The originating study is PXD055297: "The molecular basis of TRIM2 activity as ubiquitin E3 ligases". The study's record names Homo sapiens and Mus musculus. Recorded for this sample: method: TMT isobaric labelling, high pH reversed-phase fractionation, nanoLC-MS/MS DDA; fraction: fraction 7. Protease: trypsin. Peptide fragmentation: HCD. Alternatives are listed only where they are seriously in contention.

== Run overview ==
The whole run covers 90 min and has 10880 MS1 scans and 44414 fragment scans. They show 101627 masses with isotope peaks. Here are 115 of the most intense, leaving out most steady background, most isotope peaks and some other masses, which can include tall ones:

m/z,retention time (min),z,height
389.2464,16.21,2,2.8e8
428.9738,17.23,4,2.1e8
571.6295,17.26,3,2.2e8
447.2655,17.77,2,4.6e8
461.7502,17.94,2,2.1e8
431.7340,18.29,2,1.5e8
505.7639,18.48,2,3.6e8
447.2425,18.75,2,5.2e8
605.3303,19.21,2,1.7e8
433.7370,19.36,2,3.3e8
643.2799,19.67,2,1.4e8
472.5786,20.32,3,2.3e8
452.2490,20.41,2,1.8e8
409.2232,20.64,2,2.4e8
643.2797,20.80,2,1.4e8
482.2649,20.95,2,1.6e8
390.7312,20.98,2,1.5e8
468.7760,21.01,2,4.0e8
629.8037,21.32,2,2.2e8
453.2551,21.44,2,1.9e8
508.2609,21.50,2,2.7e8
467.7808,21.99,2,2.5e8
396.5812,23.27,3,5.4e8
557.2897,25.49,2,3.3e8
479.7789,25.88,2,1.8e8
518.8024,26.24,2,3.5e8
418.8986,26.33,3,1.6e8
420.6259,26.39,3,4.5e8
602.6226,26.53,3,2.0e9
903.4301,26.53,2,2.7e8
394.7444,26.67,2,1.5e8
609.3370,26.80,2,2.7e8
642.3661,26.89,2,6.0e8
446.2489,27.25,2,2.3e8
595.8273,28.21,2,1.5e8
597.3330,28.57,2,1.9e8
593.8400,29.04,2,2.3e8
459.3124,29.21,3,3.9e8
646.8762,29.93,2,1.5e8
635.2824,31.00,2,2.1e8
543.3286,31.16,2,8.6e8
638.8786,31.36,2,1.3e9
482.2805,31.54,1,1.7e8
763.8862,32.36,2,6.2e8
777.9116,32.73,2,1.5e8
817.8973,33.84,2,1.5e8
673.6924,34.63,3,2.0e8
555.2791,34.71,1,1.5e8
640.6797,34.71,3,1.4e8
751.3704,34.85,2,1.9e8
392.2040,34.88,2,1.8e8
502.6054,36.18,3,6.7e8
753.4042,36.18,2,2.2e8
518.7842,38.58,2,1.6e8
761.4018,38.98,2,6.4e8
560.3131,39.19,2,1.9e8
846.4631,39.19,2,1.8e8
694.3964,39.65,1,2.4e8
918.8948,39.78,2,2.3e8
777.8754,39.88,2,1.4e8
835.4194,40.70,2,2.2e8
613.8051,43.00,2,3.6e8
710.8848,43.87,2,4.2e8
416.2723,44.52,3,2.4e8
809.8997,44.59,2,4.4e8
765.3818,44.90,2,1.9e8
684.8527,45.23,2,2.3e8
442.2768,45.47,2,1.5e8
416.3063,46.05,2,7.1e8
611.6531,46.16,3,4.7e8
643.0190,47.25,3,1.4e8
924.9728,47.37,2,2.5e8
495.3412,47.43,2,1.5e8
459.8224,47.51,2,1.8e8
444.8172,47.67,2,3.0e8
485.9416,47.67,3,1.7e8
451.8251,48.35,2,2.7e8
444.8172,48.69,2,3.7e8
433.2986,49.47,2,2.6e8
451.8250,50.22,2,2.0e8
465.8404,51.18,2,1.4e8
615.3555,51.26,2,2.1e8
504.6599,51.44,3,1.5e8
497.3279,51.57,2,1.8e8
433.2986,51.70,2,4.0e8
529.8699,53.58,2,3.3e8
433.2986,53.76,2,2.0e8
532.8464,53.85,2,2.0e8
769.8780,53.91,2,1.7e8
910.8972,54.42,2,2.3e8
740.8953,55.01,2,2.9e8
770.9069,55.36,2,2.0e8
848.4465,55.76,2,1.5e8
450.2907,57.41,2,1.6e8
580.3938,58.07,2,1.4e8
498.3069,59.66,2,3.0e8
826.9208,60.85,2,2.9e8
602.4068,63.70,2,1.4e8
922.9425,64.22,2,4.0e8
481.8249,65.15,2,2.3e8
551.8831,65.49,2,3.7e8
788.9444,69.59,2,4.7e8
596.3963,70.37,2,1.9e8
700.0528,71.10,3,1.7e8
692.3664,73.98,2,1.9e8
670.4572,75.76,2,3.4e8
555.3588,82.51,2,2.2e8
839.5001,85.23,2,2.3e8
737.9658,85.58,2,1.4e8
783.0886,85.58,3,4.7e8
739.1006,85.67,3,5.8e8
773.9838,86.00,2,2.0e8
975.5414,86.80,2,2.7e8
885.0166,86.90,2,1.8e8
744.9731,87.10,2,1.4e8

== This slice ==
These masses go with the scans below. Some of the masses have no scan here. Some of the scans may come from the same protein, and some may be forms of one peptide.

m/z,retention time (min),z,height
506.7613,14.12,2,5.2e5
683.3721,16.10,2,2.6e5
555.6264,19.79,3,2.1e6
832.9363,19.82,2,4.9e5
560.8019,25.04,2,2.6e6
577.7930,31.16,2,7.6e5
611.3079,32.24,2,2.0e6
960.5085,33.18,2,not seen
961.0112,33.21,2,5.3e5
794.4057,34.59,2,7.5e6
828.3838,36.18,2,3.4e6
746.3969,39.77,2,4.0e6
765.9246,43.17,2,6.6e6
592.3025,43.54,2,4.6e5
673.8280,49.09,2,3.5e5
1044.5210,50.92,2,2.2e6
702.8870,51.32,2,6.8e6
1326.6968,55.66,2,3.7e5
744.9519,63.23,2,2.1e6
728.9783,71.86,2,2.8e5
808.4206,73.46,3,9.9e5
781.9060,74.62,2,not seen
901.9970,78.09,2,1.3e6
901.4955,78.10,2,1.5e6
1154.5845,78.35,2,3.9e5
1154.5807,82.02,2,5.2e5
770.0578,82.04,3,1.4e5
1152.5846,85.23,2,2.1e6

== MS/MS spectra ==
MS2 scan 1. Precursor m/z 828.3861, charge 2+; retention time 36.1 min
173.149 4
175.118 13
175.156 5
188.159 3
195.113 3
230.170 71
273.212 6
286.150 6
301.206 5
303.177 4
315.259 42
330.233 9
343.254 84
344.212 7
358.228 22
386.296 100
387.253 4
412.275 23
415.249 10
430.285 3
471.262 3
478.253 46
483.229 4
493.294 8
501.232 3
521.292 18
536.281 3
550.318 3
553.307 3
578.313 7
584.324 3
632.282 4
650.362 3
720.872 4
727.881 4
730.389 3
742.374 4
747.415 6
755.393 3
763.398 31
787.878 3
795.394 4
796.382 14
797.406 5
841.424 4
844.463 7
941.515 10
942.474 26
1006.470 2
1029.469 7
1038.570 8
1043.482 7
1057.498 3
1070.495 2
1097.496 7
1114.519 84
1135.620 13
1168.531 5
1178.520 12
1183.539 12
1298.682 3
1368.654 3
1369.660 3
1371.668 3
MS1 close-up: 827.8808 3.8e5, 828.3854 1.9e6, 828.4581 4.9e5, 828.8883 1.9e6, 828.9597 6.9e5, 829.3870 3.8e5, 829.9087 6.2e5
Explained peaks: no ion series assigned
Putative peptide: none found

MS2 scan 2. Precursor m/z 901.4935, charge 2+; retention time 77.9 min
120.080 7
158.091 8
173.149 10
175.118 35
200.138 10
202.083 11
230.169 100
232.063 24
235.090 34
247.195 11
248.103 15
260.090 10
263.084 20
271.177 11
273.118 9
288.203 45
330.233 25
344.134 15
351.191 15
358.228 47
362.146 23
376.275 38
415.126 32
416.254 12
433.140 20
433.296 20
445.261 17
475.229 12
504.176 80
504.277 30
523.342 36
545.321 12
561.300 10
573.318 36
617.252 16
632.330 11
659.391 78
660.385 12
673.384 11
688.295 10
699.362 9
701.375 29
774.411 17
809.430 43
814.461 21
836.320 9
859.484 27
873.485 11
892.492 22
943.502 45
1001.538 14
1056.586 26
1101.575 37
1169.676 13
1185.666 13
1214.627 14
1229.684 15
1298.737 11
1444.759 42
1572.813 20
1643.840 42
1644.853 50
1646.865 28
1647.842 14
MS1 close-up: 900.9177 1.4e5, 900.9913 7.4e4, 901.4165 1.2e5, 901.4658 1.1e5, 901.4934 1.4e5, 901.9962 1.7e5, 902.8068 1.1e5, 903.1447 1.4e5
Explained peaks:
y1	175.12
y2	288.20
y4	504.28
y7	859.48
y10	1229.68
y12	1444.76
b1	358.23
b2	445.26
b3	573.32
b4	701.38
b5	814.46
b6	943.50
b7	1056.59
b8	1169.68
y1-NH3	158.09
y2-NH3	271.18
a1	330.23
a3	545.32
a4	673.38
prec-H2O(2+)	892.49
whole tag	230.17
Putative peptide: (tmt)-QSQQLELLESELR [high, 99%]

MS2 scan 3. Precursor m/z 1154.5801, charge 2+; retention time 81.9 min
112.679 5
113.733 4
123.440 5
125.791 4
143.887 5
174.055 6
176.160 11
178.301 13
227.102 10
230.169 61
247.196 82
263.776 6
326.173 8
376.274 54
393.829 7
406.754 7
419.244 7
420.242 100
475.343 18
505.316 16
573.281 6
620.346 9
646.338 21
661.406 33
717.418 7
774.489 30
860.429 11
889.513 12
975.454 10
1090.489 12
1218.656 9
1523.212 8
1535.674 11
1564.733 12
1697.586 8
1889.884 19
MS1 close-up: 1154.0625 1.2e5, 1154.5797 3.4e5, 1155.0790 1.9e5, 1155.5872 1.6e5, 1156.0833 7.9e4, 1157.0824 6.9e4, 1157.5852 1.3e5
Explained peaks:
y1	376.27
y2	475.34
y4	661.41
y5	774.49
y6	889.51
y9	1218.66
b1	420.24
b3	646.34
b5	860.43
b6	975.45
b7	1090.49
int PE	227.10
whole tag	230.17
Putative peptide: (tmt)-W(kyn)PEVDDDSIEDLGEVK(tmt) [fairly high, 90%]

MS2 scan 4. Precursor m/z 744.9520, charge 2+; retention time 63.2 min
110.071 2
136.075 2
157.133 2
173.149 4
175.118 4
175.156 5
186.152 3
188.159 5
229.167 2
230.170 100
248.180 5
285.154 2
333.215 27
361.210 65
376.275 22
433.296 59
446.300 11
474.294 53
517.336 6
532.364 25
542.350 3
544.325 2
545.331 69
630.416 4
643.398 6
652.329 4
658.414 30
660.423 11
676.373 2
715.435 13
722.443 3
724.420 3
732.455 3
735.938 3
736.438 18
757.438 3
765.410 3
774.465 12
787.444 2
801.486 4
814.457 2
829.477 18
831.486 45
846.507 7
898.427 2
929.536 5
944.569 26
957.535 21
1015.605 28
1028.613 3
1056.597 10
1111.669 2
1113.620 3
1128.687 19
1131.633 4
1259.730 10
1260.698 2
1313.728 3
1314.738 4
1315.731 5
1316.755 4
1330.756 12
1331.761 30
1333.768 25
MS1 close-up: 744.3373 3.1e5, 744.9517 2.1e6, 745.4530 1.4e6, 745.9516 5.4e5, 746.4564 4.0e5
Explained peaks:
y1	376.28
y2	433.30
y3	532.36
y4	660.42
y5	774.47
y6	831.49
y7	944.57
y8	1015.61
y9	1128.69
b1	361.21
b2	474.29
b3	545.33
b4	658.41
b5	715.44
b6	829.48
b7	957.54
b8	1056.60
b9	1113.62
y4-NH3	643.40
y5-NH3	757.44
y6-NH3	814.46
y9-NH3	1111.67
a1	333.22
a2	446.30
a3	517.34
a4	630.42
a6	801.49
a7	929.54
a8	1028.61
prec-H2O(2+)	735.94
prec-NH3(2+)	736.44
int LGN	285.15
whole tag	230.17
Putative peptide: (tmt)-MLALGNQVGK(tmt) [high, 99%]

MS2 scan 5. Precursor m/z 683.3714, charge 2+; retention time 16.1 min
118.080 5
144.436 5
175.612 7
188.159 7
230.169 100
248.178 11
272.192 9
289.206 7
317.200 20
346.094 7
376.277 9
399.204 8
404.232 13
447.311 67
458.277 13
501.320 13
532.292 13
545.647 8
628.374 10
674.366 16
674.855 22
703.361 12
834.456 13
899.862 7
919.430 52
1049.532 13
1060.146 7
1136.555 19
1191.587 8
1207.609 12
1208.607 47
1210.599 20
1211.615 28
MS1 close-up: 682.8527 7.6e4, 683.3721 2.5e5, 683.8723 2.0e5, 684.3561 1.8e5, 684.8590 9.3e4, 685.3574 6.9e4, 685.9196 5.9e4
Explained peaks:
y1	376.28
y2	447.31
y6	834.46
y8	1049.53
b1	317.20
b2	404.23
b3	532.29
b5	703.36
b7	919.43
a1	289.21
prec-H2O(2+)	674.37
prec-NH3(2+)	674.86
whole tag	230.17
Putative peptide: (tmt)-SSQGNTDAK(tmt) [high, 99%]

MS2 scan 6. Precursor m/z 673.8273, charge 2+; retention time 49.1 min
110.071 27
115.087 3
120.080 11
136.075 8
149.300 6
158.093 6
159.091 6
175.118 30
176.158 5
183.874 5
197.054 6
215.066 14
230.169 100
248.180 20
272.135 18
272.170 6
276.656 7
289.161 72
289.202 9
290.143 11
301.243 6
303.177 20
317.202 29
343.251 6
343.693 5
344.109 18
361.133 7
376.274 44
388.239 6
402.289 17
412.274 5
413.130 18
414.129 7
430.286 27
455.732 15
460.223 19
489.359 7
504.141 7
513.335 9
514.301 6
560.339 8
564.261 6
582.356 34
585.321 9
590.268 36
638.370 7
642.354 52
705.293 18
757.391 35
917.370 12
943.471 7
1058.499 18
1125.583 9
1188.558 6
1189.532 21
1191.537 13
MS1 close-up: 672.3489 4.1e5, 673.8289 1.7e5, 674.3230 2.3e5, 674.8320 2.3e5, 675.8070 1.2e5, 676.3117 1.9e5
Explained peaks:
y1	175.12
y2	289.16
y4	590.27
y5	705.29
y7	917.37
b1	317.20
b2	430.29
b5	757.39
b6	943.47
b7	1058.50
y1-NH3	158.09
y2-NH3	272.14
b2-H2O	412.27
a2	402.29
immonium W	159.09
whole tag	230.17
Putative peptide: (tmt)-SLPDDWDNR [high, 99%]

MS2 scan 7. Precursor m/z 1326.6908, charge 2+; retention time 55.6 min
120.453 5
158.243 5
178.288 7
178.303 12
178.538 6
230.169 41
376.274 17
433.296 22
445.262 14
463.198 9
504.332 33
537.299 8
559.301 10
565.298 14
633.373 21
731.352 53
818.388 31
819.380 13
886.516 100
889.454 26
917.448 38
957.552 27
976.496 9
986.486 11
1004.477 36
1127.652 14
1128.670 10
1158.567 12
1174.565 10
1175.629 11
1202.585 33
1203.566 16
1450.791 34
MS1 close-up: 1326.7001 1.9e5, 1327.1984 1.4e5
Explained peaks:
y1	376.27
y2	433.30
y3	504.33
y4	633.37
y7	886.52
y8	957.55
y10	1127.65
y13	1450.79
b2	445.26
b4	559.30
b6	731.35
b7	818.39
b8	917.45
b9	1004.48
b11	1202.59
a8	889.45
int PPEGLA	565.30
whole tag	230.17
Putative peptide: (tmt)-SQGGGDSVSPTPPEGLAPGVEAGK(tmt) [high, 99%]

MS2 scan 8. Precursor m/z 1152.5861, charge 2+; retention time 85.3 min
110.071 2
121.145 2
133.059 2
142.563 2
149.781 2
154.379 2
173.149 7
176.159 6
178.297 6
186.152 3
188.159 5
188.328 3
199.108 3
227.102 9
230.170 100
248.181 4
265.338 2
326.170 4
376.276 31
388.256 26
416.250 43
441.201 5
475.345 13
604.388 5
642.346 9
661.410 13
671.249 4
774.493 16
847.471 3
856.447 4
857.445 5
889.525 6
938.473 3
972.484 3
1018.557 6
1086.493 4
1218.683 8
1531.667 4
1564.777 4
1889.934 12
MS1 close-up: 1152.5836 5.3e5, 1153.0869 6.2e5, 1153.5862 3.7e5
Compared with scan 3, this peptide measures about 3.99 Da lighter. Shared peaks include that scan's y1, y2, y4, y5 and y6. Moved by the same mass: scan 3's b1 to 416.25, b3 to 642.35, b5 to 856.45, b7 to 1086.49.
Explained peaks:
y1	376.28
y2	475.35
y3	604.39
y4	661.41
y5	774.49
y6	889.53
y7	1018.56
y9	1218.68
b1	416.25
b3	642.35
b5	856.45
b7	1086.49
a1	388.26
int PE-CO	199.11
int PE	227.10
int PEV	326.17
int PEVD	441.20
int PEVDDD	671.25
whole tag	230.17
Putative peptide: (tmt)-WPEVDDDSIEDLGEVK(tmt) [high, 99%]

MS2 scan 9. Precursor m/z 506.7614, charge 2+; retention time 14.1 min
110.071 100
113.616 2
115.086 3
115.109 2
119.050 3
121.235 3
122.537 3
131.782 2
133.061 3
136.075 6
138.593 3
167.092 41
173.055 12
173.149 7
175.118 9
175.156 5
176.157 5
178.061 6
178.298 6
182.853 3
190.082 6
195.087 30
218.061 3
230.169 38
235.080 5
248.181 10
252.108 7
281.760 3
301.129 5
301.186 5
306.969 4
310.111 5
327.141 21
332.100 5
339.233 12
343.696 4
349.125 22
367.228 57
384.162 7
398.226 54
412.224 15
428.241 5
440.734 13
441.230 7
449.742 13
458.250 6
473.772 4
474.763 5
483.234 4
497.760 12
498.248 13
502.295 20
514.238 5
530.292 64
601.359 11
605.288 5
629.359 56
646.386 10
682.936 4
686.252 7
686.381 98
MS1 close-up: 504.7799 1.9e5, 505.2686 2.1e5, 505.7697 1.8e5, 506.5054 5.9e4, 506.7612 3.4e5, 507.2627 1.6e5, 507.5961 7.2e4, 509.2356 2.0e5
Explained peaks:
y1	133.06
y2	190.08
y3	327.14
y4	384.16
y5	483.23
b1	367.23
b2	530.29
b3	629.36
b4	686.38
b4(2+)	343.70
b5(2+)	412.22
b6(2+)	440.73
y2-NH3	173.06
y3-NH3	310.11
a1	339.23
a2	502.30
a3	601.36
prec-H2O(2+)	497.76
prec-NH3(2+)	498.25
int GH-CO	167.09
int GH	195.09
int GHG	252.11
immonium H	110.07
immonium Y	136.08
whole tag	230.17
Putative peptide: (tmt)-HYVGHGN [fairly high, 95%]

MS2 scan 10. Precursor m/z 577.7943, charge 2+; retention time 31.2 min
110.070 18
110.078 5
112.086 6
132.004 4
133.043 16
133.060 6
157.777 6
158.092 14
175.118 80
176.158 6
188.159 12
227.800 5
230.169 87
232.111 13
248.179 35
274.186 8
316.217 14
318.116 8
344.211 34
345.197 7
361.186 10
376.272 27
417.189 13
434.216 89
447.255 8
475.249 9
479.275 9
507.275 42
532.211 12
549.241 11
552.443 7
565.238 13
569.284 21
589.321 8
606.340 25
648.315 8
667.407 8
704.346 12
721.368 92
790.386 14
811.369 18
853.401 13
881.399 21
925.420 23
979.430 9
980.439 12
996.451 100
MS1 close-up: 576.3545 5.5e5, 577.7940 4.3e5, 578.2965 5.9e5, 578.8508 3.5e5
Explained peaks:
y1	175.12
y2	274.19
y3	434.22
y4	549.24
y5	648.32
y6	811.37
b1	344.21
b2	507.28
b3	606.34
b4	721.37
b5	881.40
y1-NH3	158.09
y3-NH3	417.19
y4-NH3	532.21
b3-NH3	589.32
b4-NH3	704.35
a1	316.22
a2	479.28
a5	853.40
prec-NH3(2+)	569.28
immonium R-NH3	112.09
immonium C(cam)	133.04
whole tag	230.17
Putative peptide: (tmt)-NYVDC(cam)VR [high, 99%]

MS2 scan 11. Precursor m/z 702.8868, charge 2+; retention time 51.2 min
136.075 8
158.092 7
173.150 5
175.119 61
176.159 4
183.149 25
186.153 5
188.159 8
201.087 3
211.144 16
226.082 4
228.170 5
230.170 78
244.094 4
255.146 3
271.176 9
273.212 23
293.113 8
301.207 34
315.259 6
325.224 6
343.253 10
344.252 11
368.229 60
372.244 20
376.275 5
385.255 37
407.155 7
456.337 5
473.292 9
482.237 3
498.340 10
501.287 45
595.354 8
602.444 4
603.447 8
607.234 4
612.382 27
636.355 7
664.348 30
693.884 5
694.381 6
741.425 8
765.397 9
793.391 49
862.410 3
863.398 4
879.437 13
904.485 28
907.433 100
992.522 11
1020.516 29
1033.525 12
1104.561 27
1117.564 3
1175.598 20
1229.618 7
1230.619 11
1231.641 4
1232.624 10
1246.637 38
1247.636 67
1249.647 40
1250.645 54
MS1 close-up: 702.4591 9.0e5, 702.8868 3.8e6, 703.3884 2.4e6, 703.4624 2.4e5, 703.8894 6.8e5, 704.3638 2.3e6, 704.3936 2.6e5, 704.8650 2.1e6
Explained peaks:
y1	175.12
y3	385.26
y4	498.34
y6	741.43
y9	1104.56
b1	301.21
b4	664.35
b6	907.43
b7	1020.52
b8	1117.56
y1-NH3	158.09
y2-NH3	271.18
y3-NH3	368.23
y5-H2O	595.35
a1	273.21
a4	636.36
a6	879.44
a7	992.52
prec-H2O(2+)	693.88
prec-NH3(2+)	694.38
whole tag	230.17
Putative peptide: (tmt)-AESFQDLPLR [medium, 65%] or (tmt)-EASFQDLPLR [very low, 10%] or something else [very low, 25%]

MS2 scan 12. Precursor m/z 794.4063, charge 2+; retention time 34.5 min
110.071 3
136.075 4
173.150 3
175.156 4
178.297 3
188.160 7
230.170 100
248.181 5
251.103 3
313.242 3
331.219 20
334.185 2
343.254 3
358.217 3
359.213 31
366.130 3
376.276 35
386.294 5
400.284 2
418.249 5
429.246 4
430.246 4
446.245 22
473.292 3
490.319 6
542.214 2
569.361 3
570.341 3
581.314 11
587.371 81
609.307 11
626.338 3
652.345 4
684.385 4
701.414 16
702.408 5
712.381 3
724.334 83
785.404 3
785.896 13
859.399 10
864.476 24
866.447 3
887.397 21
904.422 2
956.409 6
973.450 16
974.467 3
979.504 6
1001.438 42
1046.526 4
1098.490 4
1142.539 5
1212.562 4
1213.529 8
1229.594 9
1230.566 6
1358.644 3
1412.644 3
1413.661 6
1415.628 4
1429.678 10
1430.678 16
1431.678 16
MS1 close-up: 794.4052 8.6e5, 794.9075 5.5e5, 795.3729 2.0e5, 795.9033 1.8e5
Explained peaks:
y1	376.28
y2	490.32
y3	587.37
y4	701.41
y5	864.48
y6	979.50
y8	1229.59
b1	359.21
b2	446.25
b3	609.31
b4	724.33
b5	887.40
b6	1001.44
b7	1098.49
y2-NH3	473.29
y3-H2O	569.36
y3-NH3	570.34
y4-NH3	684.39
y8-NH3	1212.56
a1	331.22
a2	418.25
a3	581.31
a5	859.40
a6	973.45
prec-H2O(2+)	785.40
prec-NH3(2+)	785.90
int SY	251.10
int SYD	366.13
immonium Y	136.08
whole tag	230.17
Putative peptide: (tmt)-ESYDYNPNK(tmt) [high, 99%]

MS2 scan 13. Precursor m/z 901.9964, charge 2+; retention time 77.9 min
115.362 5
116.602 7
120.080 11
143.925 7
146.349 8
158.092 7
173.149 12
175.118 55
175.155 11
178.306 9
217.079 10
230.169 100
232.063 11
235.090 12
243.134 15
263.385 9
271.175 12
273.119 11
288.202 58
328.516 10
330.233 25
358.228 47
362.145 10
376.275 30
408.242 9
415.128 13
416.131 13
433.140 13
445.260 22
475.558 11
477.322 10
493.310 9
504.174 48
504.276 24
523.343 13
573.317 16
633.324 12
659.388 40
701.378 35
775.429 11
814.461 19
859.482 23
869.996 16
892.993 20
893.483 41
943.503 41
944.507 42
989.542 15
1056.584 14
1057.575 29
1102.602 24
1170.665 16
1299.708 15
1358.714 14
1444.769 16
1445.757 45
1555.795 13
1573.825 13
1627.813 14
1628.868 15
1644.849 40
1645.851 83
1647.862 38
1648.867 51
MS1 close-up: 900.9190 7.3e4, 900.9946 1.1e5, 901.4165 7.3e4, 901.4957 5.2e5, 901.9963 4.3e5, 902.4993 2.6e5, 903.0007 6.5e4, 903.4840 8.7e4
Explained peaks:
y1	175.12
y2	288.20
y4	504.28
y5	633.32
y7	859.48
y12	1444.77
b1	358.23
b2	445.26
b3	573.32
b4	701.38
b5	814.46
b6	943.50
b7	1056.58
y1-NH3	158.09
y2-NH3	271.18
a1	330.23
whole tag	230.17
b6 isotope	944.51
Putative peptide: (tmt)-QSQQLELLESELR isolated at M+1 [high, 99%]

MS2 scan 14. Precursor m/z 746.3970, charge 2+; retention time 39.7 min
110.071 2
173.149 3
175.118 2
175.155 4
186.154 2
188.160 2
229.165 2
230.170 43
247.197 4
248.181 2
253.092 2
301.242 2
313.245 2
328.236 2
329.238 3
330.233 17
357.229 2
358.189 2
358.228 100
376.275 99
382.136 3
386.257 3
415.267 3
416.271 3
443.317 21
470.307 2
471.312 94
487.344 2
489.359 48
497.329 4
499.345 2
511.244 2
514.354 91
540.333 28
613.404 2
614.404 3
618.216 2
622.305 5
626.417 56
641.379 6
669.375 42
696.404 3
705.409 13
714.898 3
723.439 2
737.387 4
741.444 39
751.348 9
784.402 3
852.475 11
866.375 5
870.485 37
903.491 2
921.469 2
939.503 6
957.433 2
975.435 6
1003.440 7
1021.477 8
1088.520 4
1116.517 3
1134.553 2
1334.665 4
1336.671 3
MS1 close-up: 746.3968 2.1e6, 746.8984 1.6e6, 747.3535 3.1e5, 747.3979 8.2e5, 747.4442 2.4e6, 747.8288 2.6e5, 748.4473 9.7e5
Explained peaks:
y1	376.28
y2	489.36
y3	626.42
y4	741.44
y5	870.49
y6	1021.48
y6(2+)	511.24
b1	358.23
b2	471.31
b3	622.31
b4	751.35
b5	866.38
b6	1003.44
b7	1116.52
y4-H2O	723.44
y5-H2O	852.48
a1	330.23
a2	443.32
a6	975.44
a7	1088.52
prec-H2O(2+)	737.39
int DH	253.09
int EDH	382.14
immonium H	110.07
whole tag	230.17
Putative peptide: (tmt)-QIC(triox)EDHIK(tmt) [fairly high, 90%]

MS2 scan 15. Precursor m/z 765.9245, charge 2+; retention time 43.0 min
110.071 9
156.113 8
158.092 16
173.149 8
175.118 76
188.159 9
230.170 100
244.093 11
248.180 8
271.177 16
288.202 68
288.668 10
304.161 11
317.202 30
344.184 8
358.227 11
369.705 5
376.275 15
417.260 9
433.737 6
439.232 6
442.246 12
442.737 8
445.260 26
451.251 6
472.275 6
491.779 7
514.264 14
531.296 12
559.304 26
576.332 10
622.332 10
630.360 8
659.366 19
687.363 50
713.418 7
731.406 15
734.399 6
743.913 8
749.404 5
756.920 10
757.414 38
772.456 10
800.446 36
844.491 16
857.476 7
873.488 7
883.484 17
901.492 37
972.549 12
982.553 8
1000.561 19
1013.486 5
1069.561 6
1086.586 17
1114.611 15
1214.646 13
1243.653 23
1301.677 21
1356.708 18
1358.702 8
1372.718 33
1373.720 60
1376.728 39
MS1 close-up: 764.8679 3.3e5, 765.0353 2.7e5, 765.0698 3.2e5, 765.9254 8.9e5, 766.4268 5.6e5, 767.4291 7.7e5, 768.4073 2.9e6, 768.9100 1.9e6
Explained peaks:
y1	175.12
y2	288.20
y4	531.30
y5	630.36
y6	731.41
y7	844.49
y8	972.55
y9	1086.59
y10	1214.65
b1	317.20
b2	445.26
b3	559.30
b4	687.36
b5	800.45
b6	901.49
b7	1000.56
b8	1114.61
b9	1243.65
y1-NH3	158.09
y2-NH3	271.18
y4-NH3	514.26
y9-NH3	1069.56
b6-H2O	883.48
b7-H2O	982.55
a2	417.26
a4	659.37
a5	772.46
prec-H2O(2+)	756.92
prec-NH3(2+)	757.41
int NE	244.09
whole tag	230.17
Putative peptide: (tmt)-SQNQLTVNELR [high, 99%]

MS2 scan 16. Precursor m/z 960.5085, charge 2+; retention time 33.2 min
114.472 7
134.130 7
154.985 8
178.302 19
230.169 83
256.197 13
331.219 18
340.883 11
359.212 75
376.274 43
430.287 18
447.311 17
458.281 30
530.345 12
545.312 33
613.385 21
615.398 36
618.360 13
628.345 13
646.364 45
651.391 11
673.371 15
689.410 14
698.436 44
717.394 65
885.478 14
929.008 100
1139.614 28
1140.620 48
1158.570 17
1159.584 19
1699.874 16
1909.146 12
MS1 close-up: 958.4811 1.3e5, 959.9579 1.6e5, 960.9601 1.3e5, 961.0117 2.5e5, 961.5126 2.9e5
Explained peaks:
y1	376.27
y2	447.31
y4	615.40
b1	359.21
b2	458.28
b3	545.31
b4	646.36
b5	717.39
b7	885.48
b10	1158.57
y5-CH4SO	698.44
y10-CH4SO	1139.61
b4-H2O	628.35
a1	331.22
a2	430.29
a4	618.36
whole tag	230.17
Putative peptide: (tmt)-EVSTAPAGTDM(ox)PAAK(tmt) [high, 99%]

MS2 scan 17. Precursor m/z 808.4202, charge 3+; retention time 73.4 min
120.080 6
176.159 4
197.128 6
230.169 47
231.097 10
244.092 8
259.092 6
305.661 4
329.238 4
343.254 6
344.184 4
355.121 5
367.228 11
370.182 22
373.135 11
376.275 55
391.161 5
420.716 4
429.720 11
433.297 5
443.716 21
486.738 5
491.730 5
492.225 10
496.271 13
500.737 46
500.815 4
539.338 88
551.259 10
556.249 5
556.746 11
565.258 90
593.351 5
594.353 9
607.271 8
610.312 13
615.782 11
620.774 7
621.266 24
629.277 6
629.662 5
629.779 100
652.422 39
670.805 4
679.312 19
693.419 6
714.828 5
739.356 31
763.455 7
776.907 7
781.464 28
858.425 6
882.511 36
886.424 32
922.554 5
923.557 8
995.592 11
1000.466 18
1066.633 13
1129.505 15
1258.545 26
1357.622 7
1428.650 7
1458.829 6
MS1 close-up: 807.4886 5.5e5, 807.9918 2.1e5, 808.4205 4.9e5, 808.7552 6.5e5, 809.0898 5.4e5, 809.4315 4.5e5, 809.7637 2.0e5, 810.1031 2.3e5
Explained peaks:
y1	376.28
y2	539.34
y3	652.42
y4	781.46
y5	882.51
y6	995.59
y7	1066.63
b1	367.23
b2	496.27
b3	610.31
b3(2+)	305.66
b4	739.36
b4(2+)	370.18
b5	886.42
b5(2+)	443.72
b6	1000.47
b6(2+)	500.74
b7	1129.51
b7(2+)	565.26
b8	1258.55
b8(2+)	629.78
b9	1357.62
b9(2+)	679.31
b10	1428.65
b10(2+)	714.83
y4-H2O	763.46
b6-H2O(2+)	491.73
b6-NH3(2+)	492.23
b7-H2O(2+)	556.25
b7-NH3(2+)	556.75
b8-H2O(2+)	620.77
b8-NH3(2+)	621.27
b9-NH3(2+)	670.81
a5	858.43
int TE	231.10
int EN	244.09
int EE	259.09
int ENE	373.14
int NEF	391.16
immonium F	120.08
whole tag	230.17
Putative peptide: (tmt)-HENEFNEEVALTEIYK(tmt) [high, 99%]

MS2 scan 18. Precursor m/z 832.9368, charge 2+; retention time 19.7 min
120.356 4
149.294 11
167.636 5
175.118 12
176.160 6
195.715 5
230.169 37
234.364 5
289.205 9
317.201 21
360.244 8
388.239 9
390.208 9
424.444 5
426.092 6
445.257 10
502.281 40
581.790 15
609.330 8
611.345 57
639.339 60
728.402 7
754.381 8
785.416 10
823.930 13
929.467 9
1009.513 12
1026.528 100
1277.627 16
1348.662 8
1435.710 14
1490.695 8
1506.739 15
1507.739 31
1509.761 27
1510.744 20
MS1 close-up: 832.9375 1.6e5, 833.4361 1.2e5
Explained peaks:
y1	175.12
y4	390.21
y7	728.40
y8	785.42
y10	929.47
y11	1026.53
y14	1277.63
y15	1348.66
b1	317.20
b2	388.24
b3	445.26
b4	502.28
b5	639.34
b11(2+)	581.79
a1	289.21
a2	360.24
a5	611.35
prec-H2O(2+)	823.93
whole tag	230.17
Putative peptide: (tmt)-SAGGHPGSGPQLGTGR [high, 99%]

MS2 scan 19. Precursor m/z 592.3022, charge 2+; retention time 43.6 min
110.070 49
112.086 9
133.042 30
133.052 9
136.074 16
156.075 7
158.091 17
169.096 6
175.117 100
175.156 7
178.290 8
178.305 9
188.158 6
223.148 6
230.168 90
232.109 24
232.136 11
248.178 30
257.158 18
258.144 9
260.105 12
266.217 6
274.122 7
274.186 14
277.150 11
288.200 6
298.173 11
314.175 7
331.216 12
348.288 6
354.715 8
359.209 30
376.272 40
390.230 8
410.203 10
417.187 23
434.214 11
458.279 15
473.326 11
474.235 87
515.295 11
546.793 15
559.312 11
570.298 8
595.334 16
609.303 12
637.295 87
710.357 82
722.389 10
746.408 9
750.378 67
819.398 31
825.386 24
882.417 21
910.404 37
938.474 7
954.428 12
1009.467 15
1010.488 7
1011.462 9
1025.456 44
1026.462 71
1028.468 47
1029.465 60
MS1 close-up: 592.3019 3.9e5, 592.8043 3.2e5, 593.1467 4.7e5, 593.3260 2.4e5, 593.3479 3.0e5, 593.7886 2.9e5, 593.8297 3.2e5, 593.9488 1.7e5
Explained peaks:
y1	175.12
y2	274.19
y3	434.21
y5	710.36
y6	825.39
b1	359.21
b2	474.24
b3	637.30
b4	750.38
b5	910.40
b6	1009.47
y1-NH3	158.09
y2-NH3	257.16
y3-NH3	417.19
a1	331.22
a3	609.30
a4	722.39
a5	882.42
int C(cam)V-CO	232.11
int C(cam)V	260.11
int IC(cam)	274.12
int YI	277.15
immonium R-NH3	112.09
immonium C(cam)	133.04
immonium Y	136.07
whole tag	230.17
Putative peptide: (tmt)-EDYIC(cam)VR [high, 99%]

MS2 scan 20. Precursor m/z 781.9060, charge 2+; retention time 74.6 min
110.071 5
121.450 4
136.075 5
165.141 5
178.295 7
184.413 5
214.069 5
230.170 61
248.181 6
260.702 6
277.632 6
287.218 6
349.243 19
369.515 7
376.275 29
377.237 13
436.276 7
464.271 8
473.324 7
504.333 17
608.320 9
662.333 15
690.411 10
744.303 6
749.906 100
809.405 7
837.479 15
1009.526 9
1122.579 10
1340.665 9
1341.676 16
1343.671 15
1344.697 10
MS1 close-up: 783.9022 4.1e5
Explained peaks:
y1	376.28
y2	504.33
y3	690.41
y4	837.48
b1	377.24
b2	464.27
y7-CH4SO	1122.58
b4-CH4SO	662.33
b5-CH4SO	809.41
a1	349.24
a2	436.28
prec-CH4SO(2+)	749.91
whole tag	230.17
Putative peptide: (tmt)-FSM(ox)DFWQK(tmt) [high, 99%]

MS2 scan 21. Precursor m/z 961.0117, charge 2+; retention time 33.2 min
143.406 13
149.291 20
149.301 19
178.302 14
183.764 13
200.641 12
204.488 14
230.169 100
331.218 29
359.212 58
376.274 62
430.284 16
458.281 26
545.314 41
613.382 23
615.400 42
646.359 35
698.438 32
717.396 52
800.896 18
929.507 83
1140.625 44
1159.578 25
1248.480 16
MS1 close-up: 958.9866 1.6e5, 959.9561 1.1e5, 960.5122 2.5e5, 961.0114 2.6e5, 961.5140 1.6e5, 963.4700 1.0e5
Explained peaks:
y1	376.27
y4	615.40
b1	359.21
b2	458.28
b3	545.31
b4	646.36
b5	717.40
y5-CH4SO	698.44
a1	331.22
a2	430.28
whole tag	230.17
Putative peptide: (tmt)-EVSTAPAGTDM(ox)PAAK(tmt) isolated at M+1 [fairly high, 90%] or (tmt)-EVSTAP(ox)AGTDMPAAK(tmt) isolated at M+1 [very low, 5%]

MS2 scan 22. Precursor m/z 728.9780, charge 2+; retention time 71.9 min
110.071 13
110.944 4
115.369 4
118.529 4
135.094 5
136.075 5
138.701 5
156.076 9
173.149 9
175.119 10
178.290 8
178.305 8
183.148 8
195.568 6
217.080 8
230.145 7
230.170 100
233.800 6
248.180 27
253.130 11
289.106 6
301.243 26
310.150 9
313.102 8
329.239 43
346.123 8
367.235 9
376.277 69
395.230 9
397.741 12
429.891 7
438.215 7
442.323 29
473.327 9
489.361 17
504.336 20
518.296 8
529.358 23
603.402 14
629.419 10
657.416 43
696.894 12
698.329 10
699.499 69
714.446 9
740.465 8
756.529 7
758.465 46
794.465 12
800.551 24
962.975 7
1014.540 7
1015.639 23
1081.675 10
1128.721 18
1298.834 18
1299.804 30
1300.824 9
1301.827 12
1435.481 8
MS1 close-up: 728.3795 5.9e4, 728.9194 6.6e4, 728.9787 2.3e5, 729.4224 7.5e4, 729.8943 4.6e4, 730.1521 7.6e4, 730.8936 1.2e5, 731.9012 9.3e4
Explained peaks:
y1	376.28
y2	489.36
y4	699.50
y5	800.55
y7	1015.64
y8	1128.72
b1	329.24
b2	442.32
b3	529.36
b4	657.42
b5	758.47
b8	1081.68
a1	301.24
a4	629.42
whole tag	230.17
Putative peptide: (tmt)-VLSQTPLLK(tmt) [high, 99%]

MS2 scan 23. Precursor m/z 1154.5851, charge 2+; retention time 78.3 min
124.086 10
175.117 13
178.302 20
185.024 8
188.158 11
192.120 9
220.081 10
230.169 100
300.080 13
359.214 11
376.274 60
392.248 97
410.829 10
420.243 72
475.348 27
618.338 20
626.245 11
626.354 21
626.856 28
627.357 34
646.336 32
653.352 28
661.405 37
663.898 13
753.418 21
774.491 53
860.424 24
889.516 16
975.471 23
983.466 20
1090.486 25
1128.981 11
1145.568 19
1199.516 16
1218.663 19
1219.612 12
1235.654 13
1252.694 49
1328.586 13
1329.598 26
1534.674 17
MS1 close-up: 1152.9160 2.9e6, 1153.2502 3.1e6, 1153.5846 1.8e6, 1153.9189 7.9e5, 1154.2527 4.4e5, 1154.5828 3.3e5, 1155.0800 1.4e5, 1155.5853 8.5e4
The same precursor as scan 3, but 4 min earlier. Shared peaks include scan 3's b6, b7, y1, y2, y4, y5, y6 and y9.
Explained peaks:
y1	376.27
y2	475.35
y4	661.41
y5	774.49
y6	889.52
y9	1218.66
b1	420.24
b3	646.34
b5	860.42
b6	975.47
b7	1090.49
b11	1534.67
a1	392.25
a3	618.34
prec-H2O(2+)	1145.57
whole tag	230.17
Putative peptide: (tmt)-W(kyn)PEVDDDSIEDLGEVK(tmt) [fairly high, 90%]

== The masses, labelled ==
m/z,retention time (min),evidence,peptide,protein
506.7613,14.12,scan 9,(tmt)-HYVGHGN,Eed
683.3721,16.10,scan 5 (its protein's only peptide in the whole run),(tmt)-SSQGNTDAK(tmt),Rbm33 (rests on one peptide)
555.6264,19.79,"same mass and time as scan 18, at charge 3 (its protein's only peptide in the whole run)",(tmt)-SAGGHPGSGPQLGTGR,Gipc1 (rests on one peptide)
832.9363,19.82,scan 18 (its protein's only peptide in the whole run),(tmt)-SAGGHPGSGPQLGTGR,Gipc1 (rests on one peptide)
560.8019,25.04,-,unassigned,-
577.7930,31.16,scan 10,(tmt)-NYVDC(cam)VR,Eed
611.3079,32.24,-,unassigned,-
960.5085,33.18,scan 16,(tmt)-EVSTAPAGTDM(ox)PAAK(tmt),Eed
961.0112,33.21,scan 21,(tmt)-EVSTAPAGTDM(ox)PAAK(tmt) isolated at M+1 (site uncertain),Eed
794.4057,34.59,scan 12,(tmt)-ESYDYNPNK(tmt),Eed
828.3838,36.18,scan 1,unassigned,-
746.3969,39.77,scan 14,(tmt)-QIC(triox)EDHIK(tmt),Cul4b
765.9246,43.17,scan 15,(tmt)-SQNQLTVNELR,Kdm5b
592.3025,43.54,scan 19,(tmt)-EDYIC(cam)VR,Kdm5b
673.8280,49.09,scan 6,(tmt)-SLPDDWDNR,Kdm5b
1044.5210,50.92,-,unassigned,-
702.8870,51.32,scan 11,(tmt)-AESFQDLPLR (uncertain),-
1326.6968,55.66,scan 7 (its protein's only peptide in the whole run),(tmt)-SQGGGDSVSPTPPEGLAPGVEAGK(tmt),Abr (rests on one peptide)
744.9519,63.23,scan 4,(tmt)-MLALGNQVGK(tmt),Eed
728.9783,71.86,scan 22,(tmt)-VLSQTPLLK(tmt),Kdm5b
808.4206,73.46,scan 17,(tmt)-HENEFNEEVALTEIYK(tmt),Plxnc1
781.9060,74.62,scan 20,(tmt)-FSM(ox)DFWQK(tmt),Eed
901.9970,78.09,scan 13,(tmt)-QSQQLELLESELR isolated at M+1,Plxnc1
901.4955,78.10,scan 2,(tmt)-QSQQLELLESELR,Plxnc1
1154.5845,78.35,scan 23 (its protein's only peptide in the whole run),(tmt)-W(kyn)PEVDDDSIEDLGEVK(tmt),Denr (rests on one peptide)
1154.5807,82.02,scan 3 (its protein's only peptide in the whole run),(tmt)-W(kyn)PEVDDDSIEDLGEVK(tmt),Denr (rests on one peptide)
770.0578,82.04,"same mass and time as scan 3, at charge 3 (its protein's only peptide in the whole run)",(tmt)-W(kyn)PEVDDDSIEDLGEVK(tmt),Denr (rests on one peptide)
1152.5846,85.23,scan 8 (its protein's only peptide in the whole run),(tmt)-WPEVDDDSIEDLGEVK(tmt),Denr (rests on one peptide)

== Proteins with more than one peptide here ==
- Scans 2, 13 and 17: 2 peptides of Plexin-C1 (Plxnc1, Q9QZC2). These scans cover residues 983-995 and 1517-1532 of its 1574 residues.
- Scans 4, 9, 10, 12, 16, 20 and 21: 6 peptides of Polycomb protein EED (Eed, Q921E6). These scans cover residues 5-19, 185-191, 276-284, 307-313 and 368-385 of its 441 residues.
- Scans 6, 15, 19 and 22: 4 peptides of Lysine-specific demethylase 5B (Kdm5b, Q80Y84). These scans cover residues 833-843, 855-863, 1314-1322 and 1528-1534 of its 1544 residues.